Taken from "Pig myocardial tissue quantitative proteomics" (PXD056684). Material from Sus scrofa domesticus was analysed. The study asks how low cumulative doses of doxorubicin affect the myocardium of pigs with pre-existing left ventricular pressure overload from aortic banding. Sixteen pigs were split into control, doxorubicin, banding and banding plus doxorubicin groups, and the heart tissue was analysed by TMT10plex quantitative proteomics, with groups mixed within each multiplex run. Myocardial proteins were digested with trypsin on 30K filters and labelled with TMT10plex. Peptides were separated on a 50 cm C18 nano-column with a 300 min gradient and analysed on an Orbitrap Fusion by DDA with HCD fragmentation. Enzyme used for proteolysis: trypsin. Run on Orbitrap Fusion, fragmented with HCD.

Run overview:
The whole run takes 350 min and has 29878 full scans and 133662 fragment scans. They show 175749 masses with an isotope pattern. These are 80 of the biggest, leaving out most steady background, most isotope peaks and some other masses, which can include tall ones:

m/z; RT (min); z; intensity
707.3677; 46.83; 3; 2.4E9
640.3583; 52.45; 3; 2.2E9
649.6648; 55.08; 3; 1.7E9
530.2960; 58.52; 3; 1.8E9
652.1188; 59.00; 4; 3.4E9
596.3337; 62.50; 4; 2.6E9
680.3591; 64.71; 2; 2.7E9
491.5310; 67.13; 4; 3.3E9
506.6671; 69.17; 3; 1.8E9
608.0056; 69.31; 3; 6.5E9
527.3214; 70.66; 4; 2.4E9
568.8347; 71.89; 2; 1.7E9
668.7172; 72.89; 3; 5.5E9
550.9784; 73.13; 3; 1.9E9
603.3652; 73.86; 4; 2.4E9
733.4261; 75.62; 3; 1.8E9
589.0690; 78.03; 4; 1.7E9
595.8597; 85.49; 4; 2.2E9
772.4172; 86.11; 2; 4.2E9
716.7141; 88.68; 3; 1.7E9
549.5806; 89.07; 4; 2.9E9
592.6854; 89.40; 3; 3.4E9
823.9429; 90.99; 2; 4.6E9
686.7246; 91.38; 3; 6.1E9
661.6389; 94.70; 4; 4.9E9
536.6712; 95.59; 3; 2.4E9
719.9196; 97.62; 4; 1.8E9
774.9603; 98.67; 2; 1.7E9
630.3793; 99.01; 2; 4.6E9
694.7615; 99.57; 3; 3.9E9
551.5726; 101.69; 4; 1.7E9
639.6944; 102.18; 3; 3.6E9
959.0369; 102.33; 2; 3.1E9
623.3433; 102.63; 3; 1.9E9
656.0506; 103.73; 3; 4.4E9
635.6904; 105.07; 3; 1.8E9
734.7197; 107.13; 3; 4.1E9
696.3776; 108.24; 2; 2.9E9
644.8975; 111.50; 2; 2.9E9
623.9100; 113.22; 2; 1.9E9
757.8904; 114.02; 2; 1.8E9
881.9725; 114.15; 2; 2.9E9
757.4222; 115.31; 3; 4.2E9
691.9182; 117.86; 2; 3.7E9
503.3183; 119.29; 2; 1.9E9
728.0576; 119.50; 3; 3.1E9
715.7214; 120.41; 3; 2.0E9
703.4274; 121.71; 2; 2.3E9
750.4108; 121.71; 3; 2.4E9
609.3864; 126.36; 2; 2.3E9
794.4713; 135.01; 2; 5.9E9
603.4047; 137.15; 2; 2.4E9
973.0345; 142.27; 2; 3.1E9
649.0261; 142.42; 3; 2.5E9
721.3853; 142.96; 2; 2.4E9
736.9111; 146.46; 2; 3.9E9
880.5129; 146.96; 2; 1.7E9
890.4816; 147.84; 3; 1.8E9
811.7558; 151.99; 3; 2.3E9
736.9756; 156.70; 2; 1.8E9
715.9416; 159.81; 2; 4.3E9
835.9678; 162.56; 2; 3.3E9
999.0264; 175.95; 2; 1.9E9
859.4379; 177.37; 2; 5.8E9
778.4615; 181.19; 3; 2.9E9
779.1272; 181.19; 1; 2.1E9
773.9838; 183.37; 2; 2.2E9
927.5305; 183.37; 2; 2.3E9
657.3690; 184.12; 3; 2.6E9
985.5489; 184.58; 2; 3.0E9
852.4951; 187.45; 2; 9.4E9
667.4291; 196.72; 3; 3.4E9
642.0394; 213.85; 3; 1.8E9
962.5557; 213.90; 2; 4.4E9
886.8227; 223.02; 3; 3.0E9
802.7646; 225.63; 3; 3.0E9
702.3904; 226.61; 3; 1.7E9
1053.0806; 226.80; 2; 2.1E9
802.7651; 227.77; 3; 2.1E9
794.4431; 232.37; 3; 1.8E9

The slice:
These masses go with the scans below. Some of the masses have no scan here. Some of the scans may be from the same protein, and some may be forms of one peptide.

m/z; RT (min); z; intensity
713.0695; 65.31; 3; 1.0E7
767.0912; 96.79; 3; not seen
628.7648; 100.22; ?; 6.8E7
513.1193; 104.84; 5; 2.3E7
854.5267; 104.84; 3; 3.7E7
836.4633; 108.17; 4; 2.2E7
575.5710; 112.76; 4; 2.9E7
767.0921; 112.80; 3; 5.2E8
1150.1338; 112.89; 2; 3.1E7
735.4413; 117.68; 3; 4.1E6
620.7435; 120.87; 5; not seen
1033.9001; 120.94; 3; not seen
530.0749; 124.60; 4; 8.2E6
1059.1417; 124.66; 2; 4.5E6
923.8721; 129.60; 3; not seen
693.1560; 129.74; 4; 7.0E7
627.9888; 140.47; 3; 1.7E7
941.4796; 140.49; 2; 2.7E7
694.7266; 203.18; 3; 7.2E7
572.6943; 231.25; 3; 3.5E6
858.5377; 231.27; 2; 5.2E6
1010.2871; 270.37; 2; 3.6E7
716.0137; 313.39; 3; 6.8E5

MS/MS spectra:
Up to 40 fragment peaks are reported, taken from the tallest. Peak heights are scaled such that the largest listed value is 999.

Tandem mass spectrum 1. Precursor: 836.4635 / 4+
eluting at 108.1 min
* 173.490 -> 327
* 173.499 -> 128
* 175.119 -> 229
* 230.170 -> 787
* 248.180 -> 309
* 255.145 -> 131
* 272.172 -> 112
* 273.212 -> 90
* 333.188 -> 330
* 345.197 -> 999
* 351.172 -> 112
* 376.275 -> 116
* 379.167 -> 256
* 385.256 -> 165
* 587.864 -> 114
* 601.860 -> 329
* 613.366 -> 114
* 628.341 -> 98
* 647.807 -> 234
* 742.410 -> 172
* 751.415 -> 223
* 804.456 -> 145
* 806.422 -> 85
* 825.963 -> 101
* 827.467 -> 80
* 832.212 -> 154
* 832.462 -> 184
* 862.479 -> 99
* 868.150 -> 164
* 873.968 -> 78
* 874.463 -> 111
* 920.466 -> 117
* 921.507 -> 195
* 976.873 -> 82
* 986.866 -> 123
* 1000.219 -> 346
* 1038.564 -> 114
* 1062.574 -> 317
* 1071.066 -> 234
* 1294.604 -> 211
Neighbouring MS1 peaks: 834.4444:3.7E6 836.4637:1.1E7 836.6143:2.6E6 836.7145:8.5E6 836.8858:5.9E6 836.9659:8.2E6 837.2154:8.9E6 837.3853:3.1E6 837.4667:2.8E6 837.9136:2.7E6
Annotated peaks: -
Interpretation: unknown

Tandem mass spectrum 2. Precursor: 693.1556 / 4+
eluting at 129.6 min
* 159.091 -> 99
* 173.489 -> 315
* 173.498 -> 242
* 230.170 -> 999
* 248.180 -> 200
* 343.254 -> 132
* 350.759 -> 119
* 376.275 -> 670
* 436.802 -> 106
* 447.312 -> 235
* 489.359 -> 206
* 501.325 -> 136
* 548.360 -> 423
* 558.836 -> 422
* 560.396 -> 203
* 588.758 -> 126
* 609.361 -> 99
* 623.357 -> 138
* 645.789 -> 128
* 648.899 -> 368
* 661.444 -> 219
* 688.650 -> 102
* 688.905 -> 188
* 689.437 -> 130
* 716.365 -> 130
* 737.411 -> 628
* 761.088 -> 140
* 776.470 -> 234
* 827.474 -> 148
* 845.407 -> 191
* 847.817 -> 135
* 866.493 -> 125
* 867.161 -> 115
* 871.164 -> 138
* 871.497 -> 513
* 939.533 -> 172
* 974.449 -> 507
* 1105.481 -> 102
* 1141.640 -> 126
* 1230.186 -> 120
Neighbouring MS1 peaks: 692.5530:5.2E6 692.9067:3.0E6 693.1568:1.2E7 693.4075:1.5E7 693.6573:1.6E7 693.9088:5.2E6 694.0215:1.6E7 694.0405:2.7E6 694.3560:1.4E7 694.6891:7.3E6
Annotated peaks: 376.275 y1, 489.359 y2, 560.396 y3, 689.437 y4, 776.470 y5, 939.533 y6, 648.899 y7²⁺, 827.474 y10²⁺, 343.254 b1, 350.759 b2²⁺, 436.802 b4²⁺, 501.325 b5²⁺, 558.836 b6²⁺, 623.357 b7²⁺, 737.411 b9²⁺, 761.088 b14³⁺, 688.650 prec-H2O⁴⁺, 688.905 prec-NH3⁴⁺, 230.170 whole tag
Interpretation: [TMT6plex]-LK[TMT6plex]ATEDELDK[TMT6plex]YSEALK[TMT6plex] - 0.99
Source protein: a variant or close relative of Tropomyosin alpha-1 chain (TPM1, P42639)
Probable second peptide in the scan: [TMT6plex]-LEDEEEMNAELTAK[TMT6plex], charge 3, m/z 694.02; its peaks: 447.312 y2, 548.360 y3, 661.444 y4, 716.365 b4, 845.407 b5, 974.449 b6

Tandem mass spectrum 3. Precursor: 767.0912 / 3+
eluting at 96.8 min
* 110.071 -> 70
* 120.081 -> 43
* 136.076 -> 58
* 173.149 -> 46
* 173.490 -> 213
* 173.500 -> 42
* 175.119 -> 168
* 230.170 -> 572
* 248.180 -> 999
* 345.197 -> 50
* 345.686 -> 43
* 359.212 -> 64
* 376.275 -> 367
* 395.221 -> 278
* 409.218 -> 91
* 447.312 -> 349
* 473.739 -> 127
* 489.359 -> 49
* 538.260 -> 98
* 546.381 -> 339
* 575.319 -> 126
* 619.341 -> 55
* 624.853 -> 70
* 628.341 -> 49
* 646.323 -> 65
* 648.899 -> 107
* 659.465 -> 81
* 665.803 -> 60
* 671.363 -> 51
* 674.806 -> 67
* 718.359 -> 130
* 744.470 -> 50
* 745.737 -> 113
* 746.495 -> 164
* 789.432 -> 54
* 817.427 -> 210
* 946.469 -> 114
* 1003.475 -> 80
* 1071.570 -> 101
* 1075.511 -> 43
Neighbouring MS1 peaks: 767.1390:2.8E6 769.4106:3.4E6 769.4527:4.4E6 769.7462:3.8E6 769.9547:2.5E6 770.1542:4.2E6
Against scan 2, this peptide measures about 470.34 Da lighter. Recurring here: scan 2's y1, y2 and y7²⁺.
Annotated peaks: 376.275 y1, 489.359 y2, 648.899 y7²⁺, 646.323 b4, 1003.475 b7, 136.076 imm(Y), 230.170 whole tag
Interpretation: [TMT6plex]-ATEDELDK[TMT6plex]YSEALK[TMT6plex] - 0.90
Source protein: a variant or close relative of Tropomyosin alpha-1 chain (TPM1, P42639)

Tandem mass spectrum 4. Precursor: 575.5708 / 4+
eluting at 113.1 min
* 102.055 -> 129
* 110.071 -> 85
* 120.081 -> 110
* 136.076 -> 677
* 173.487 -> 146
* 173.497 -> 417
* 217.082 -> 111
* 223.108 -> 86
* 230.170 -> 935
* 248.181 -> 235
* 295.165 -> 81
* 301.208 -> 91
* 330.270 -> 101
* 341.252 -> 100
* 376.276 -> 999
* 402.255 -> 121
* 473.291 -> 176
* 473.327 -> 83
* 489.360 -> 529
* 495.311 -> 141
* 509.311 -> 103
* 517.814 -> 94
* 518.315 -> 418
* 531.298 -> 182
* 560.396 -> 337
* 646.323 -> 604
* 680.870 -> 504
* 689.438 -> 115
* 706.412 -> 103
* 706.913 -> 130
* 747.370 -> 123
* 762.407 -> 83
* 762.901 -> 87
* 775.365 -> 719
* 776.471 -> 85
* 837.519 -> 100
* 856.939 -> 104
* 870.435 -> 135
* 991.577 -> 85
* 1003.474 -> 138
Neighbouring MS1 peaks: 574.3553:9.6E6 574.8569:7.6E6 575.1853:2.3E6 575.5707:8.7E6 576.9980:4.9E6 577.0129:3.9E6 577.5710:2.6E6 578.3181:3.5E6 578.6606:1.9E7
The same neutral mass as scan 3, at another charge, but 16 min later. Shared peaks include scan 3's b4, b7, y1 and y2.
Annotated peaks: 376.276 y1, 489.360 y2, 560.396 y3, 689.438 y4, 776.471 y5, 706.412 y8²⁺, 301.208 b1, 402.255 b2, 531.298 b3, 646.323 b4, 775.365 b5, 1003.474 b7, 680.870 b8²⁺, 762.407 b9²⁺, 870.435 b11²⁺, 747.370 a5, 217.082 int SE, 473.291 int DK[TMT6plex], 102.055 imm(E), 136.076 imm(Y), 230.170 whole tag, 706.913 y8²⁺ 13C
Interpretation: [TMT6plex]-ATEDELDK[TMT6plex]YSEALK[TMT6plex] - 0.99
Source protein: a variant or close relative of Tropomyosin alpha-1 chain (TPM1, P42639)

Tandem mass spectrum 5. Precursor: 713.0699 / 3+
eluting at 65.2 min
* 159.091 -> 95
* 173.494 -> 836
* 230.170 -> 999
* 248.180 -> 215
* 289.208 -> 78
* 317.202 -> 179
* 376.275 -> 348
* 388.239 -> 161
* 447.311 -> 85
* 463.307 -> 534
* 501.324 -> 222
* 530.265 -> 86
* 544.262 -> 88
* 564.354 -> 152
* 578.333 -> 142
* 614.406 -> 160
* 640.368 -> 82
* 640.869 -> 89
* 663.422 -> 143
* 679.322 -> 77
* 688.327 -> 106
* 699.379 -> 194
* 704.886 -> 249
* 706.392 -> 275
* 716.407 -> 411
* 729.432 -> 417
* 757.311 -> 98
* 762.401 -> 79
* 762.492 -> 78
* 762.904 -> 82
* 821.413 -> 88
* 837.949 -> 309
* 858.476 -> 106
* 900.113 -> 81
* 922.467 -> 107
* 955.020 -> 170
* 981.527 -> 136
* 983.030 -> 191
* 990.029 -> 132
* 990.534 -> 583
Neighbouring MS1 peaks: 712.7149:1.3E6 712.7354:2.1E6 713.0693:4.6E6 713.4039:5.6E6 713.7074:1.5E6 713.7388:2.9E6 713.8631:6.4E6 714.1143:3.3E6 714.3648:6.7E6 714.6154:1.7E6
Annotated peaks: 376.275 y1, 463.307 y2, 578.333 y3, 706.392 y4, 821.413 y5, 922.467 y6, 640.368 y7²⁺, 704.886 y8²⁺, 762.401 y9²⁺, 317.202 b1, 388.239 b2, 501.324 b3, 614.406 b4, 729.432 b5, 858.476 b6, 716.407 b9²⁺, 837.949 b11²⁺, 289.208 a1, 230.170 whole tag, 640.869 y7²⁺ 13C, 762.904 y9²⁺ 13C
Interpretation: [TMT6plex]-SALLDEK[TMT6plex]TDQDSK[TMT6plex] - 0.99
Source protein: Glutaredoxin-related protein 5, mitochondrial (GLRX5, A0A4X1SD79)

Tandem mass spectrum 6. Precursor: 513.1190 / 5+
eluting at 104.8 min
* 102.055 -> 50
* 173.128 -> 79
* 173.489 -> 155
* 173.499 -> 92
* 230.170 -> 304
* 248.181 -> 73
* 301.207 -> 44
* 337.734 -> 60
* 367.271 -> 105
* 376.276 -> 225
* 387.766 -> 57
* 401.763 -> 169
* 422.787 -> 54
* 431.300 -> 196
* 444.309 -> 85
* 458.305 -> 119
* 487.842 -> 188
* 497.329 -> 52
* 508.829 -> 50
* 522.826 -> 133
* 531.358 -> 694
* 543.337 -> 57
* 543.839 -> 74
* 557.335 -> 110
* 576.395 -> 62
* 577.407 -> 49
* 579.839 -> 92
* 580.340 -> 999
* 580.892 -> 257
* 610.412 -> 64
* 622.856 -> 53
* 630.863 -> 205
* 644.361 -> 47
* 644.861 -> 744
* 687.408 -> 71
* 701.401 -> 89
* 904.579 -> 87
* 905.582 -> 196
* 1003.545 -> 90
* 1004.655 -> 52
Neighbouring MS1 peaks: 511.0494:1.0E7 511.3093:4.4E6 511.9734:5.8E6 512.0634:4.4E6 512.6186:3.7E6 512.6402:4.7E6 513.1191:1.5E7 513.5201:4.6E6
Annotated peaks: 376.276 y1, 367.271 y2²⁺, 431.300 y3²⁺, 487.842 y4²⁺, 531.358 y5²⁺, 580.892 y6²⁺, 337.734 b2²⁺, 401.763 b3²⁺, 458.305 b4²⁺, 522.826 b5²⁺, 580.340 b6²⁺, 644.861 b7²⁺, 701.401 b8²⁺, 422.787 y3-NH3²⁺, 102.055 imm(E), 230.170 whole tag
Interpretation: [TMT6plex]-SK[TMT6plex]QLEDELVSLQK[TMT6plex]K[TMT6plex] - 0.99
Source protein: a variant or close relative of Tropomyosin alpha-1 chain (TPM1, P42639)

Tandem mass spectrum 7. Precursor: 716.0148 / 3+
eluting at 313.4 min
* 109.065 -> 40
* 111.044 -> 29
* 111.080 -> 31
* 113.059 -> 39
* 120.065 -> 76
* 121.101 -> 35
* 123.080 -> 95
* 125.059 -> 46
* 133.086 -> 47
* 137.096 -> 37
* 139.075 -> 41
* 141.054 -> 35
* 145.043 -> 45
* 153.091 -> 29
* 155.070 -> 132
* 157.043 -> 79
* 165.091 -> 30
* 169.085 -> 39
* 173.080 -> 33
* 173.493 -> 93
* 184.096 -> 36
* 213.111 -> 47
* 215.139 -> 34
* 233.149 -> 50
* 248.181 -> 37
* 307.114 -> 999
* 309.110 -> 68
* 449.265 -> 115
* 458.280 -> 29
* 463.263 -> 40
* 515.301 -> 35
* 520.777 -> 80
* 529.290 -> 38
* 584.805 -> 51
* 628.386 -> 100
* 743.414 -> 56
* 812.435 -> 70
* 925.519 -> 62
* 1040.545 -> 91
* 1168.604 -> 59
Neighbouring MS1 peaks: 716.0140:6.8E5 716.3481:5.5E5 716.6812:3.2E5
Annotated peaks: -
Interpretation: none found

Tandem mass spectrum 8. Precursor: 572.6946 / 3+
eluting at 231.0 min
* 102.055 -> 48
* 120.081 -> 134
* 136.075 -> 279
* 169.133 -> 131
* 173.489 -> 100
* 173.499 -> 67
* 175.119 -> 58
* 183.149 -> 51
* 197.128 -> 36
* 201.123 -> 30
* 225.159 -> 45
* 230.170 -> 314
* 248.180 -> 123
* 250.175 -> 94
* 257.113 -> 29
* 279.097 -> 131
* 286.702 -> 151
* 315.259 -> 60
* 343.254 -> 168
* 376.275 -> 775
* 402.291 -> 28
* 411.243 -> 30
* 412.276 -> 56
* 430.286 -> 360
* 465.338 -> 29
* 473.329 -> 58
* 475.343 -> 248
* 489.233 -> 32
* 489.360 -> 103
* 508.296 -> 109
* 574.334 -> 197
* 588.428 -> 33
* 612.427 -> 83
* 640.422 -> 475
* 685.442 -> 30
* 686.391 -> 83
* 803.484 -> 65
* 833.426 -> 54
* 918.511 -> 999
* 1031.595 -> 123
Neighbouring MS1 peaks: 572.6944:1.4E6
Annotated peaks: 376.275 y1, 475.343 y2, 286.702 y3²⁺, 343.254 b1, 430.286 b2, 640.422 b4, 803.484 b5, 918.511 b6, 1031.595 b7, 412.276 b2-H2O, 315.259 a1, 402.291 a2, 612.427 a4, 169.133 int PV-CO, 197.128 int PV, 279.097 int YD, 489.233 int PIYD, 136.075 imm(Y), 230.170 whole tag
Interpretation: [TMT6plex]-LSPIYDLIPVK[TMT6plex] - 0.99
Source protein: Complement component C9 (C9, A0A8D1TYD7)

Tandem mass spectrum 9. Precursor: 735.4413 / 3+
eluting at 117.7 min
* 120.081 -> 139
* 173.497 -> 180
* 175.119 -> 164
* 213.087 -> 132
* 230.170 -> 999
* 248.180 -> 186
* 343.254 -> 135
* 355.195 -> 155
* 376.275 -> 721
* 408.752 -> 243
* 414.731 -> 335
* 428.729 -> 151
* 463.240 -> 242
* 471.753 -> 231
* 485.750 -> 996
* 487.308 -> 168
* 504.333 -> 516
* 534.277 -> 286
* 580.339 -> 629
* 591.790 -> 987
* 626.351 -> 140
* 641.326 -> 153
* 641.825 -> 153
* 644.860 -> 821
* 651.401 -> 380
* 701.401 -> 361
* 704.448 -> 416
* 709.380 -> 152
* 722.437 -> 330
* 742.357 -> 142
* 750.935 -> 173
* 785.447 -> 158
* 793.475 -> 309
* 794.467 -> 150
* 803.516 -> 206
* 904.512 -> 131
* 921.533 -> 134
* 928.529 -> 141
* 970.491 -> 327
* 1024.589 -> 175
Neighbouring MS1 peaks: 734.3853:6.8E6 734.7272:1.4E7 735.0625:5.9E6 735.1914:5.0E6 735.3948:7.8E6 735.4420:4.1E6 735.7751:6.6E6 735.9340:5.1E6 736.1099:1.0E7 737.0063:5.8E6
Against scan 6, this peptide measures about 357.26 Da lighter. Recurring here: scan 6's b6²⁺, b7²⁺, b8²⁺ and y1.
Annotated peaks: 376.275 y1, 504.333 y2, 704.448 y4, 803.516 y5, 580.339 b6²⁺, 644.860 b7²⁺, 701.401 b8²⁺, 750.935 b9²⁺, 487.308 y2-NH3, 785.447 b10-H2O²⁺, 230.170 whole tag
Interpretation: [TMT6plex]-SK[TMT6plex]QLEDELVSLQK[TMT6plex] - 0.99
Source protein: a variant or close relative of Tropomyosin alpha-1 chain (TPM1, P42639)

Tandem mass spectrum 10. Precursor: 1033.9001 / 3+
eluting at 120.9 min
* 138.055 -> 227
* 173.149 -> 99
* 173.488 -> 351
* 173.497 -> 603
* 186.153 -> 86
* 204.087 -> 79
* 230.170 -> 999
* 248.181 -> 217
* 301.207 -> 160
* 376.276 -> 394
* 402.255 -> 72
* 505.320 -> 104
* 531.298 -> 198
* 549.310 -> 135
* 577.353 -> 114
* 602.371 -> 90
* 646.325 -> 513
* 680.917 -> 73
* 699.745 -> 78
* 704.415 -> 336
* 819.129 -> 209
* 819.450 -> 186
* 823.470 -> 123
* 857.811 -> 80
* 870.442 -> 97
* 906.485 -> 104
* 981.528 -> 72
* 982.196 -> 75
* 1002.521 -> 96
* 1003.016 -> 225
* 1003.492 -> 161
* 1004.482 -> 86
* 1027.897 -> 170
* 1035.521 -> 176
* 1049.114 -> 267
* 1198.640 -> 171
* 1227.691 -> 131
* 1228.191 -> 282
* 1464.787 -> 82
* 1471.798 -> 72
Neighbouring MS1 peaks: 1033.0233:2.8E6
Against scan 4, the neutral mass is about 800.42 Da heavier. Shared peaks include scan 4's b1, b2, b3, b4, b11²⁺ and y1.
Annotated peaks: 376.276 y1, 505.320 y2, 704.415 y4, 680.917 y8²⁺, 1049.114 y12²⁺, 1227.691 y15²⁺, 301.207 b1, 402.255 b2, 531.298 b3, 646.325 b4, 870.442 b11²⁺, 1198.640 b15²⁺, 1027.897 prec-H2O³⁺, 230.170 whole tag, 1228.191 y15²⁺ 13C
Interpretation: [TMT6plex]-ATEDELDK[TMT6plex]YSEALK[TMT6plex]DAQEK[TMT6plex] - 0.99
Source protein: a variant or close relative of Tropomyosin alpha-1 chain (TPM1, P42639)

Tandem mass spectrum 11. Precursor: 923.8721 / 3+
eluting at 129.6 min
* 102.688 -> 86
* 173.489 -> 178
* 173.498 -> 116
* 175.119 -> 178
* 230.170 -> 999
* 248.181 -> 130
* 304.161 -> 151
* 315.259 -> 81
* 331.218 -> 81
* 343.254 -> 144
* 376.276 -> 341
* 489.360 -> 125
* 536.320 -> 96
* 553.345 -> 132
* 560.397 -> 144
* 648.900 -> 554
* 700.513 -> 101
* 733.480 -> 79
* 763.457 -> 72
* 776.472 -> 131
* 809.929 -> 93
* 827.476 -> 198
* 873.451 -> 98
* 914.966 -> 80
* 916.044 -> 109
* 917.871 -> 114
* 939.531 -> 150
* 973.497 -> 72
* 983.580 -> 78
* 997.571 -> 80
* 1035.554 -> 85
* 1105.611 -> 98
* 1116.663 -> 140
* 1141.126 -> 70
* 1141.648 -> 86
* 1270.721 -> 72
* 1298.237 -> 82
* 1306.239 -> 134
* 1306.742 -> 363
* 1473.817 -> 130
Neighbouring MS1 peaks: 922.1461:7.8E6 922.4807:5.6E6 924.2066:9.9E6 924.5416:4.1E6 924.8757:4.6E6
Same neutral mass as scan 2, at another charge and at about the same time. Shared peaks include that scan's b1, y1, y2, y3, y5, y6, y7²⁺ and y10²⁺.
Annotated peaks: 376.276 y1, 489.360 y2, 560.397 y3, 776.472 y5, 939.531 y6, 648.900 y7²⁺, 827.476 y10²⁺, 1035.554 y14²⁺, 343.254 b1, 700.513 b2, 1116.663 b6, 1473.817 b9, 916.044 b10²⁺, 997.571 b11²⁺, 1105.611 b13²⁺, 1141.126 b14²⁺, 315.259 a1, 917.871 prec-H2O³⁺, 230.170 whole tag
Interpretation: [TMT6plex]-LK[TMT6plex]ATEDELDK[TMT6plex]YSEALK[TMT6plex] - 0.99
Source protein: a variant or close relative of Tropomyosin alpha-1 chain (TPM1, P42639)

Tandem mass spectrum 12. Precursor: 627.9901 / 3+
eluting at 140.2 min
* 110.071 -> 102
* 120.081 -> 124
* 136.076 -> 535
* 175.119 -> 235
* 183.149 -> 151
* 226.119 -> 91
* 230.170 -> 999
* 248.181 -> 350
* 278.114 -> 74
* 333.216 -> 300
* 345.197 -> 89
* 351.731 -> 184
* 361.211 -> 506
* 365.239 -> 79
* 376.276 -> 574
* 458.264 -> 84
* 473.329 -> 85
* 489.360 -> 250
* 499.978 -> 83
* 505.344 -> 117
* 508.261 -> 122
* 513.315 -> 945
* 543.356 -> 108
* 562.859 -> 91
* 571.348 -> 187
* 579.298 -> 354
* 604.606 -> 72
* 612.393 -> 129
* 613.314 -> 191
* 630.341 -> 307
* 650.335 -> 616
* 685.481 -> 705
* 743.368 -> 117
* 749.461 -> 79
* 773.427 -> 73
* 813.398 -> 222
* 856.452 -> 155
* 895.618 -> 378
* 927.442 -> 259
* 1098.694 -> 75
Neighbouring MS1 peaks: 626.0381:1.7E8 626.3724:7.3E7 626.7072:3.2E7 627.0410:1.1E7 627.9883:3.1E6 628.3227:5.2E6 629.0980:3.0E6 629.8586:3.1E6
Annotated peaks: 175.119 y1, 513.315 y4, 743.368 y6, 856.452 y7, 345.197 b1, 508.261 b2, 579.298 b3, 650.335 b4, 813.398 b5, 927.442 b6, 136.076 imm(Y), 230.170 whole tag
Interpretation: [TMT6plex]-DYAAYNVLDDPQLR - 0.99
Source protein: Glutaredoxin-related protein 5, mitochondrial (GLRX5, A0A4X1SD79)

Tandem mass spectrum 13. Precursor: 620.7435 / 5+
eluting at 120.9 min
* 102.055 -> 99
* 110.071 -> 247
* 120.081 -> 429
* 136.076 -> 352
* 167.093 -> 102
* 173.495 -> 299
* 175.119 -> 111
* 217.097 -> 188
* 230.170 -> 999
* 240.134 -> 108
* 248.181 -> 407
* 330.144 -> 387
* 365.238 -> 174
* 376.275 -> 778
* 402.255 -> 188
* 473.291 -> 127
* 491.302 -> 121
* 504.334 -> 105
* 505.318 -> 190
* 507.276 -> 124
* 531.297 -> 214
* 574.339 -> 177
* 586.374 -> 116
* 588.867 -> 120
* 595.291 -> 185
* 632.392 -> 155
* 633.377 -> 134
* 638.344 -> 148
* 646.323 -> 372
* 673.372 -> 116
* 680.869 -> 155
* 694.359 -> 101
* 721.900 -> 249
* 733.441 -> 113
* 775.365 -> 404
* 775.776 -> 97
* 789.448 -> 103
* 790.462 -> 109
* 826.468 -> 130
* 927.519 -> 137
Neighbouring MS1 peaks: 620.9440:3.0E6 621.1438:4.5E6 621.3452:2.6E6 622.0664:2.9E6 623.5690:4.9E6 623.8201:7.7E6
The same neutral mass as scan 10, in a different charge state and at about the same time. The peaks in common include that scan's b2, b3, b4, y1 and y2.
Annotated peaks: 376.275 y1, 505.318 y2, 633.377 y3, 775.776 y14³⁺, 402.255 b2, 531.297 b3, 646.323 b4, 775.365 b5, 680.869 b8²⁺, 586.374 int LDK[TMT6plex], 102.055 imm(E), 136.076 imm(Y), 230.170 whole tag
Interpretation: [TMT6plex]-ATEDELDK[TMT6plex]YSEALK[TMT6plex]DAQEK[TMT6plex] - 0.90
Source protein: a variant or close relative of Tropomyosin alpha-1 chain (TPM1, P42639)

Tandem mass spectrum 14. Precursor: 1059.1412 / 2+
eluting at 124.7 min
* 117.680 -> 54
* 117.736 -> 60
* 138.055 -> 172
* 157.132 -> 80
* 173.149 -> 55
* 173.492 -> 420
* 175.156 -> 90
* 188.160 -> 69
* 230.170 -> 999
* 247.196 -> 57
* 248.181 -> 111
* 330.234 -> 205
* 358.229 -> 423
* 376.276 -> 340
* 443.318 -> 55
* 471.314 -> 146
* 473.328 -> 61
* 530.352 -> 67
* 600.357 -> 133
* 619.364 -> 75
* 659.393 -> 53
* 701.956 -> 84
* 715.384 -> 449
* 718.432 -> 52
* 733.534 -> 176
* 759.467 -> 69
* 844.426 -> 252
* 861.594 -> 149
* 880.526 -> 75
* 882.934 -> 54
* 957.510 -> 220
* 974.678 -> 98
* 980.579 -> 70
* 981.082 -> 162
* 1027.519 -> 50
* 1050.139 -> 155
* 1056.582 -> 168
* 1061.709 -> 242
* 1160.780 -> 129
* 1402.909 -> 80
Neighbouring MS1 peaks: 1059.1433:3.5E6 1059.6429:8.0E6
Annotated peaks: 376.276 y1, 733.534 y2, 861.594 y3, 974.678 y4, 1061.709 y5, 1160.780 y6, 1402.909 y8, 701.956 y8²⁺, 759.467 y9²⁺, 880.526 y11²⁺, 358.229 b1, 471.314 b2, 600.357 b3, 715.384 b4, 844.426 b5, 957.510 b6, 1056.582 b7, 330.234 a1, 443.318 a2, 1050.139 prec-H2O²⁺, 230.170 whole tag
Interpretation: [TMT6plex]-QLEDELVSLQK[TMT6plex]K[TMT6plex] - 0.99
Source protein: a variant or close relative of Tropomyosin alpha-1 chain (TPM1, P42639)

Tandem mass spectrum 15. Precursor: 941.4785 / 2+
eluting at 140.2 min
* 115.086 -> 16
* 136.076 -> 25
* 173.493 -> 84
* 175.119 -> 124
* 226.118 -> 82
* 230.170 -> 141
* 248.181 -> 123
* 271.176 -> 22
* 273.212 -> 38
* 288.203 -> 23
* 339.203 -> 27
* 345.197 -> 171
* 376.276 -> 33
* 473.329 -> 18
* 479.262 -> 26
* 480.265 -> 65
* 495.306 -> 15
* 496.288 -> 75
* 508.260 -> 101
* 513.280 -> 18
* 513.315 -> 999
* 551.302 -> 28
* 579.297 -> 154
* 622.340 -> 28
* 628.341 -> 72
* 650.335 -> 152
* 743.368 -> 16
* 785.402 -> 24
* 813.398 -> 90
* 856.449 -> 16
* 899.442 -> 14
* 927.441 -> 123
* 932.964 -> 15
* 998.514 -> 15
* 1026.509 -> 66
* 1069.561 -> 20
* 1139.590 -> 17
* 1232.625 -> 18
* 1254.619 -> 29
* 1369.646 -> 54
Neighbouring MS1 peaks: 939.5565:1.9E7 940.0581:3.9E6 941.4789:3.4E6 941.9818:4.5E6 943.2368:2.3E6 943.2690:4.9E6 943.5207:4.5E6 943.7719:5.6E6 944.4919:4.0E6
The same neutral mass as scan 12, at another charge and at about the same time. Shared peaks include that scan's b3, b4, b5, b6, y1, y4, y6 and y7.
Annotated peaks: 175.119 y1, 288.203 y2, 513.315 y4, 628.341 y5, 743.368 y6, 856.449 y7, 1069.561 y9, 1232.625 y10, 345.197 b1, 508.260 b2, 579.297 b3, 650.335 b4, 813.398 b5, 927.441 b6, 1026.509 b7, 1139.590 b8, 1254.619 b9, 1369.646 b10, 271.176 y2-NH3, 495.306 y4-H2O, 496.288 y4-NH3, 480.265 a2, 551.302 a3, 622.340 a4, 785.402 a5, 899.442 a6, 998.514 a7, 932.964 prec-NH3²⁺, 226.118 int PQ, 339.203 int PQL, 136.076 imm(Y), 230.170 whole tag
Interpretation: [TMT6plex]-DYAAYNVLDDPQLR - 0.99
Source protein: Glutaredoxin-related protein 5, mitochondrial (GLRX5, A0A4X1SD79)

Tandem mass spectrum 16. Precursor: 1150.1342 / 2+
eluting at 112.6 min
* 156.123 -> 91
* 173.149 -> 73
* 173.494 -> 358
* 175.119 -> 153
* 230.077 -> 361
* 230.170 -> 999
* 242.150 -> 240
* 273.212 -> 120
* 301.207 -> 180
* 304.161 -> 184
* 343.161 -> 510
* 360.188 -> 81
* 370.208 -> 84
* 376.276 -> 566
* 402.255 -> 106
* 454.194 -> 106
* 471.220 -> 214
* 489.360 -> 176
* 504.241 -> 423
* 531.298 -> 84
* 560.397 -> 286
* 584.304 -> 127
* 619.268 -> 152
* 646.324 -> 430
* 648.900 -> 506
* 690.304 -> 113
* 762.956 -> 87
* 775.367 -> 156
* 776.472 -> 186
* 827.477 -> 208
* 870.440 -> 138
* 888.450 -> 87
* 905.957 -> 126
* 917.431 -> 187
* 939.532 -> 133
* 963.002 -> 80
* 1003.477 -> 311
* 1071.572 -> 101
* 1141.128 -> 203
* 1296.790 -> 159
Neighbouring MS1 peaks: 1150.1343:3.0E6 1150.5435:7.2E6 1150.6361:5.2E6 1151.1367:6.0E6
The same neutral mass as scan 4, at another charge and at about the same time. Recurring here: scan 4's b4, b5, b7, b11²⁺, y1, y2, y3 and y5.
Annotated peaks: 376.276 y1, 489.360 y2, 560.397 y3, 776.472 y5, 939.532 y6, 1296.790 y7, 648.900 y7²⁺, 762.956 y9²⁺, 827.477 y10²⁺, 301.207 b1, 402.255 b2, 531.298 b3, 646.324 b4, 775.367 b5, 888.450 b6, 1003.477 b7, 870.440 b11²⁺, 905.957 b12²⁺, 273.212 a1, 1141.128 prec-H2O²⁺, 230.170 whole tag
Interpretation: [TMT6plex]-ATEDELDK[TMT6plex]YSEALK[TMT6plex] - 0.99
Source protein: a variant or close relative of Tropomyosin alpha-1 chain (TPM1, P42639)

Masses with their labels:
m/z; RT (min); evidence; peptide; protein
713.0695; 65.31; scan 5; [TMT6plex]-SALLDEK[TMT6plex]TDQDSK[TMT6plex]; GLRX5
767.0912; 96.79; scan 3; [TMT6plex]-ATEDELDK[TMT6plex]YSEALK[TMT6plex]; a variant or close relative of TPM1
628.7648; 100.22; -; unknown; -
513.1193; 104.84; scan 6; [TMT6plex]-SK[TMT6plex]QLEDELVSLQK[TMT6plex]K[TMT6plex]; a variant or close relative of TPM1
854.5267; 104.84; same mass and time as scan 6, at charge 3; [TMT6plex]-SK[TMT6plex]QLEDELVSLQK[TMT6plex]K[TMT6plex]; a variant or close relative of TPM1
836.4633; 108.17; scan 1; unknown; -
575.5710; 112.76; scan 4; [TMT6plex]-ATEDELDK[TMT6plex]YSEALK[TMT6plex]; a variant or close relative of TPM1
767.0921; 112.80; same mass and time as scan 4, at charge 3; [TMT6plex]-ATEDELDK[TMT6plex]YSEALK[TMT6plex]; a variant or close relative of TPM1
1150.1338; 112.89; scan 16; [TMT6plex]-ATEDELDK[TMT6plex]YSEALK[TMT6plex]; a variant or close relative of TPM1
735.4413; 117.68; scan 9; [TMT6plex]-SK[TMT6plex]QLEDELVSLQK[TMT6plex]; a variant or close relative of TPM1
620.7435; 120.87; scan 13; [TMT6plex]-ATEDELDK[TMT6plex]YSEALK[TMT6plex]DAQEK[TMT6plex]; a variant or close relative of TPM1
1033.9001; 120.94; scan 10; [TMT6plex]-ATEDELDK[TMT6plex]YSEALK[TMT6plex]DAQEK[TMT6plex]; a variant or close relative of TPM1
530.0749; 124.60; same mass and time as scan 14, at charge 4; [TMT6plex]-QLEDELVSLQK[TMT6plex]K[TMT6plex]; a variant or close relative of TPM1
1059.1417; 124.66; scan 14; [TMT6plex]-QLEDELVSLQK[TMT6plex]K[TMT6plex]; a variant or close relative of TPM1
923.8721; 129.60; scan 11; [TMT6plex]-LK[TMT6plex]ATEDELDK[TMT6plex]YSEALK[TMT6plex]; a variant or close relative of TPM1
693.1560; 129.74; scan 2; [TMT6plex]-LK[TMT6plex]ATEDELDK[TMT6plex]YSEALK[TMT6plex]; a variant or close relative of TPM1
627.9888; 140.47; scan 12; [TMT6plex]-DYAAYNVLDDPQLR; GLRX5
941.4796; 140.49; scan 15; [TMT6plex]-DYAAYNVLDDPQLR; GLRX5
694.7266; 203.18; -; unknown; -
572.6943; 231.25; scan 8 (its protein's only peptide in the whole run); [TMT6plex]-LSPIYDLIPVK[TMT6plex]; Complement component C9 (A0A8D1TYD7) (rests on one peptide)
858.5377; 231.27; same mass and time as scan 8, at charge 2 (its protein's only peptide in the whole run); [TMT6plex]-LSPIYDLIPVK[TMT6plex]; Complement component C9 (A0A8D1TYD7) (rests on one peptide)
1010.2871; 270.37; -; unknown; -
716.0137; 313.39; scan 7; unknown; -

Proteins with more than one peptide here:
- Scans 2, 3, 4, 6, 9, 10, 11, 13, 14 and 16: 6 peptides of Tropomyosin alpha-1 chain (TPM1, P42639) or of its close relatives.
- Scans 5, 12 and 15: 2 peptides of Glutaredoxin-related protein 5, mitochondrial (GLRX5, A0A4X1SD79). These scans cover residues 81-94 and 142-154 of its 154 residues.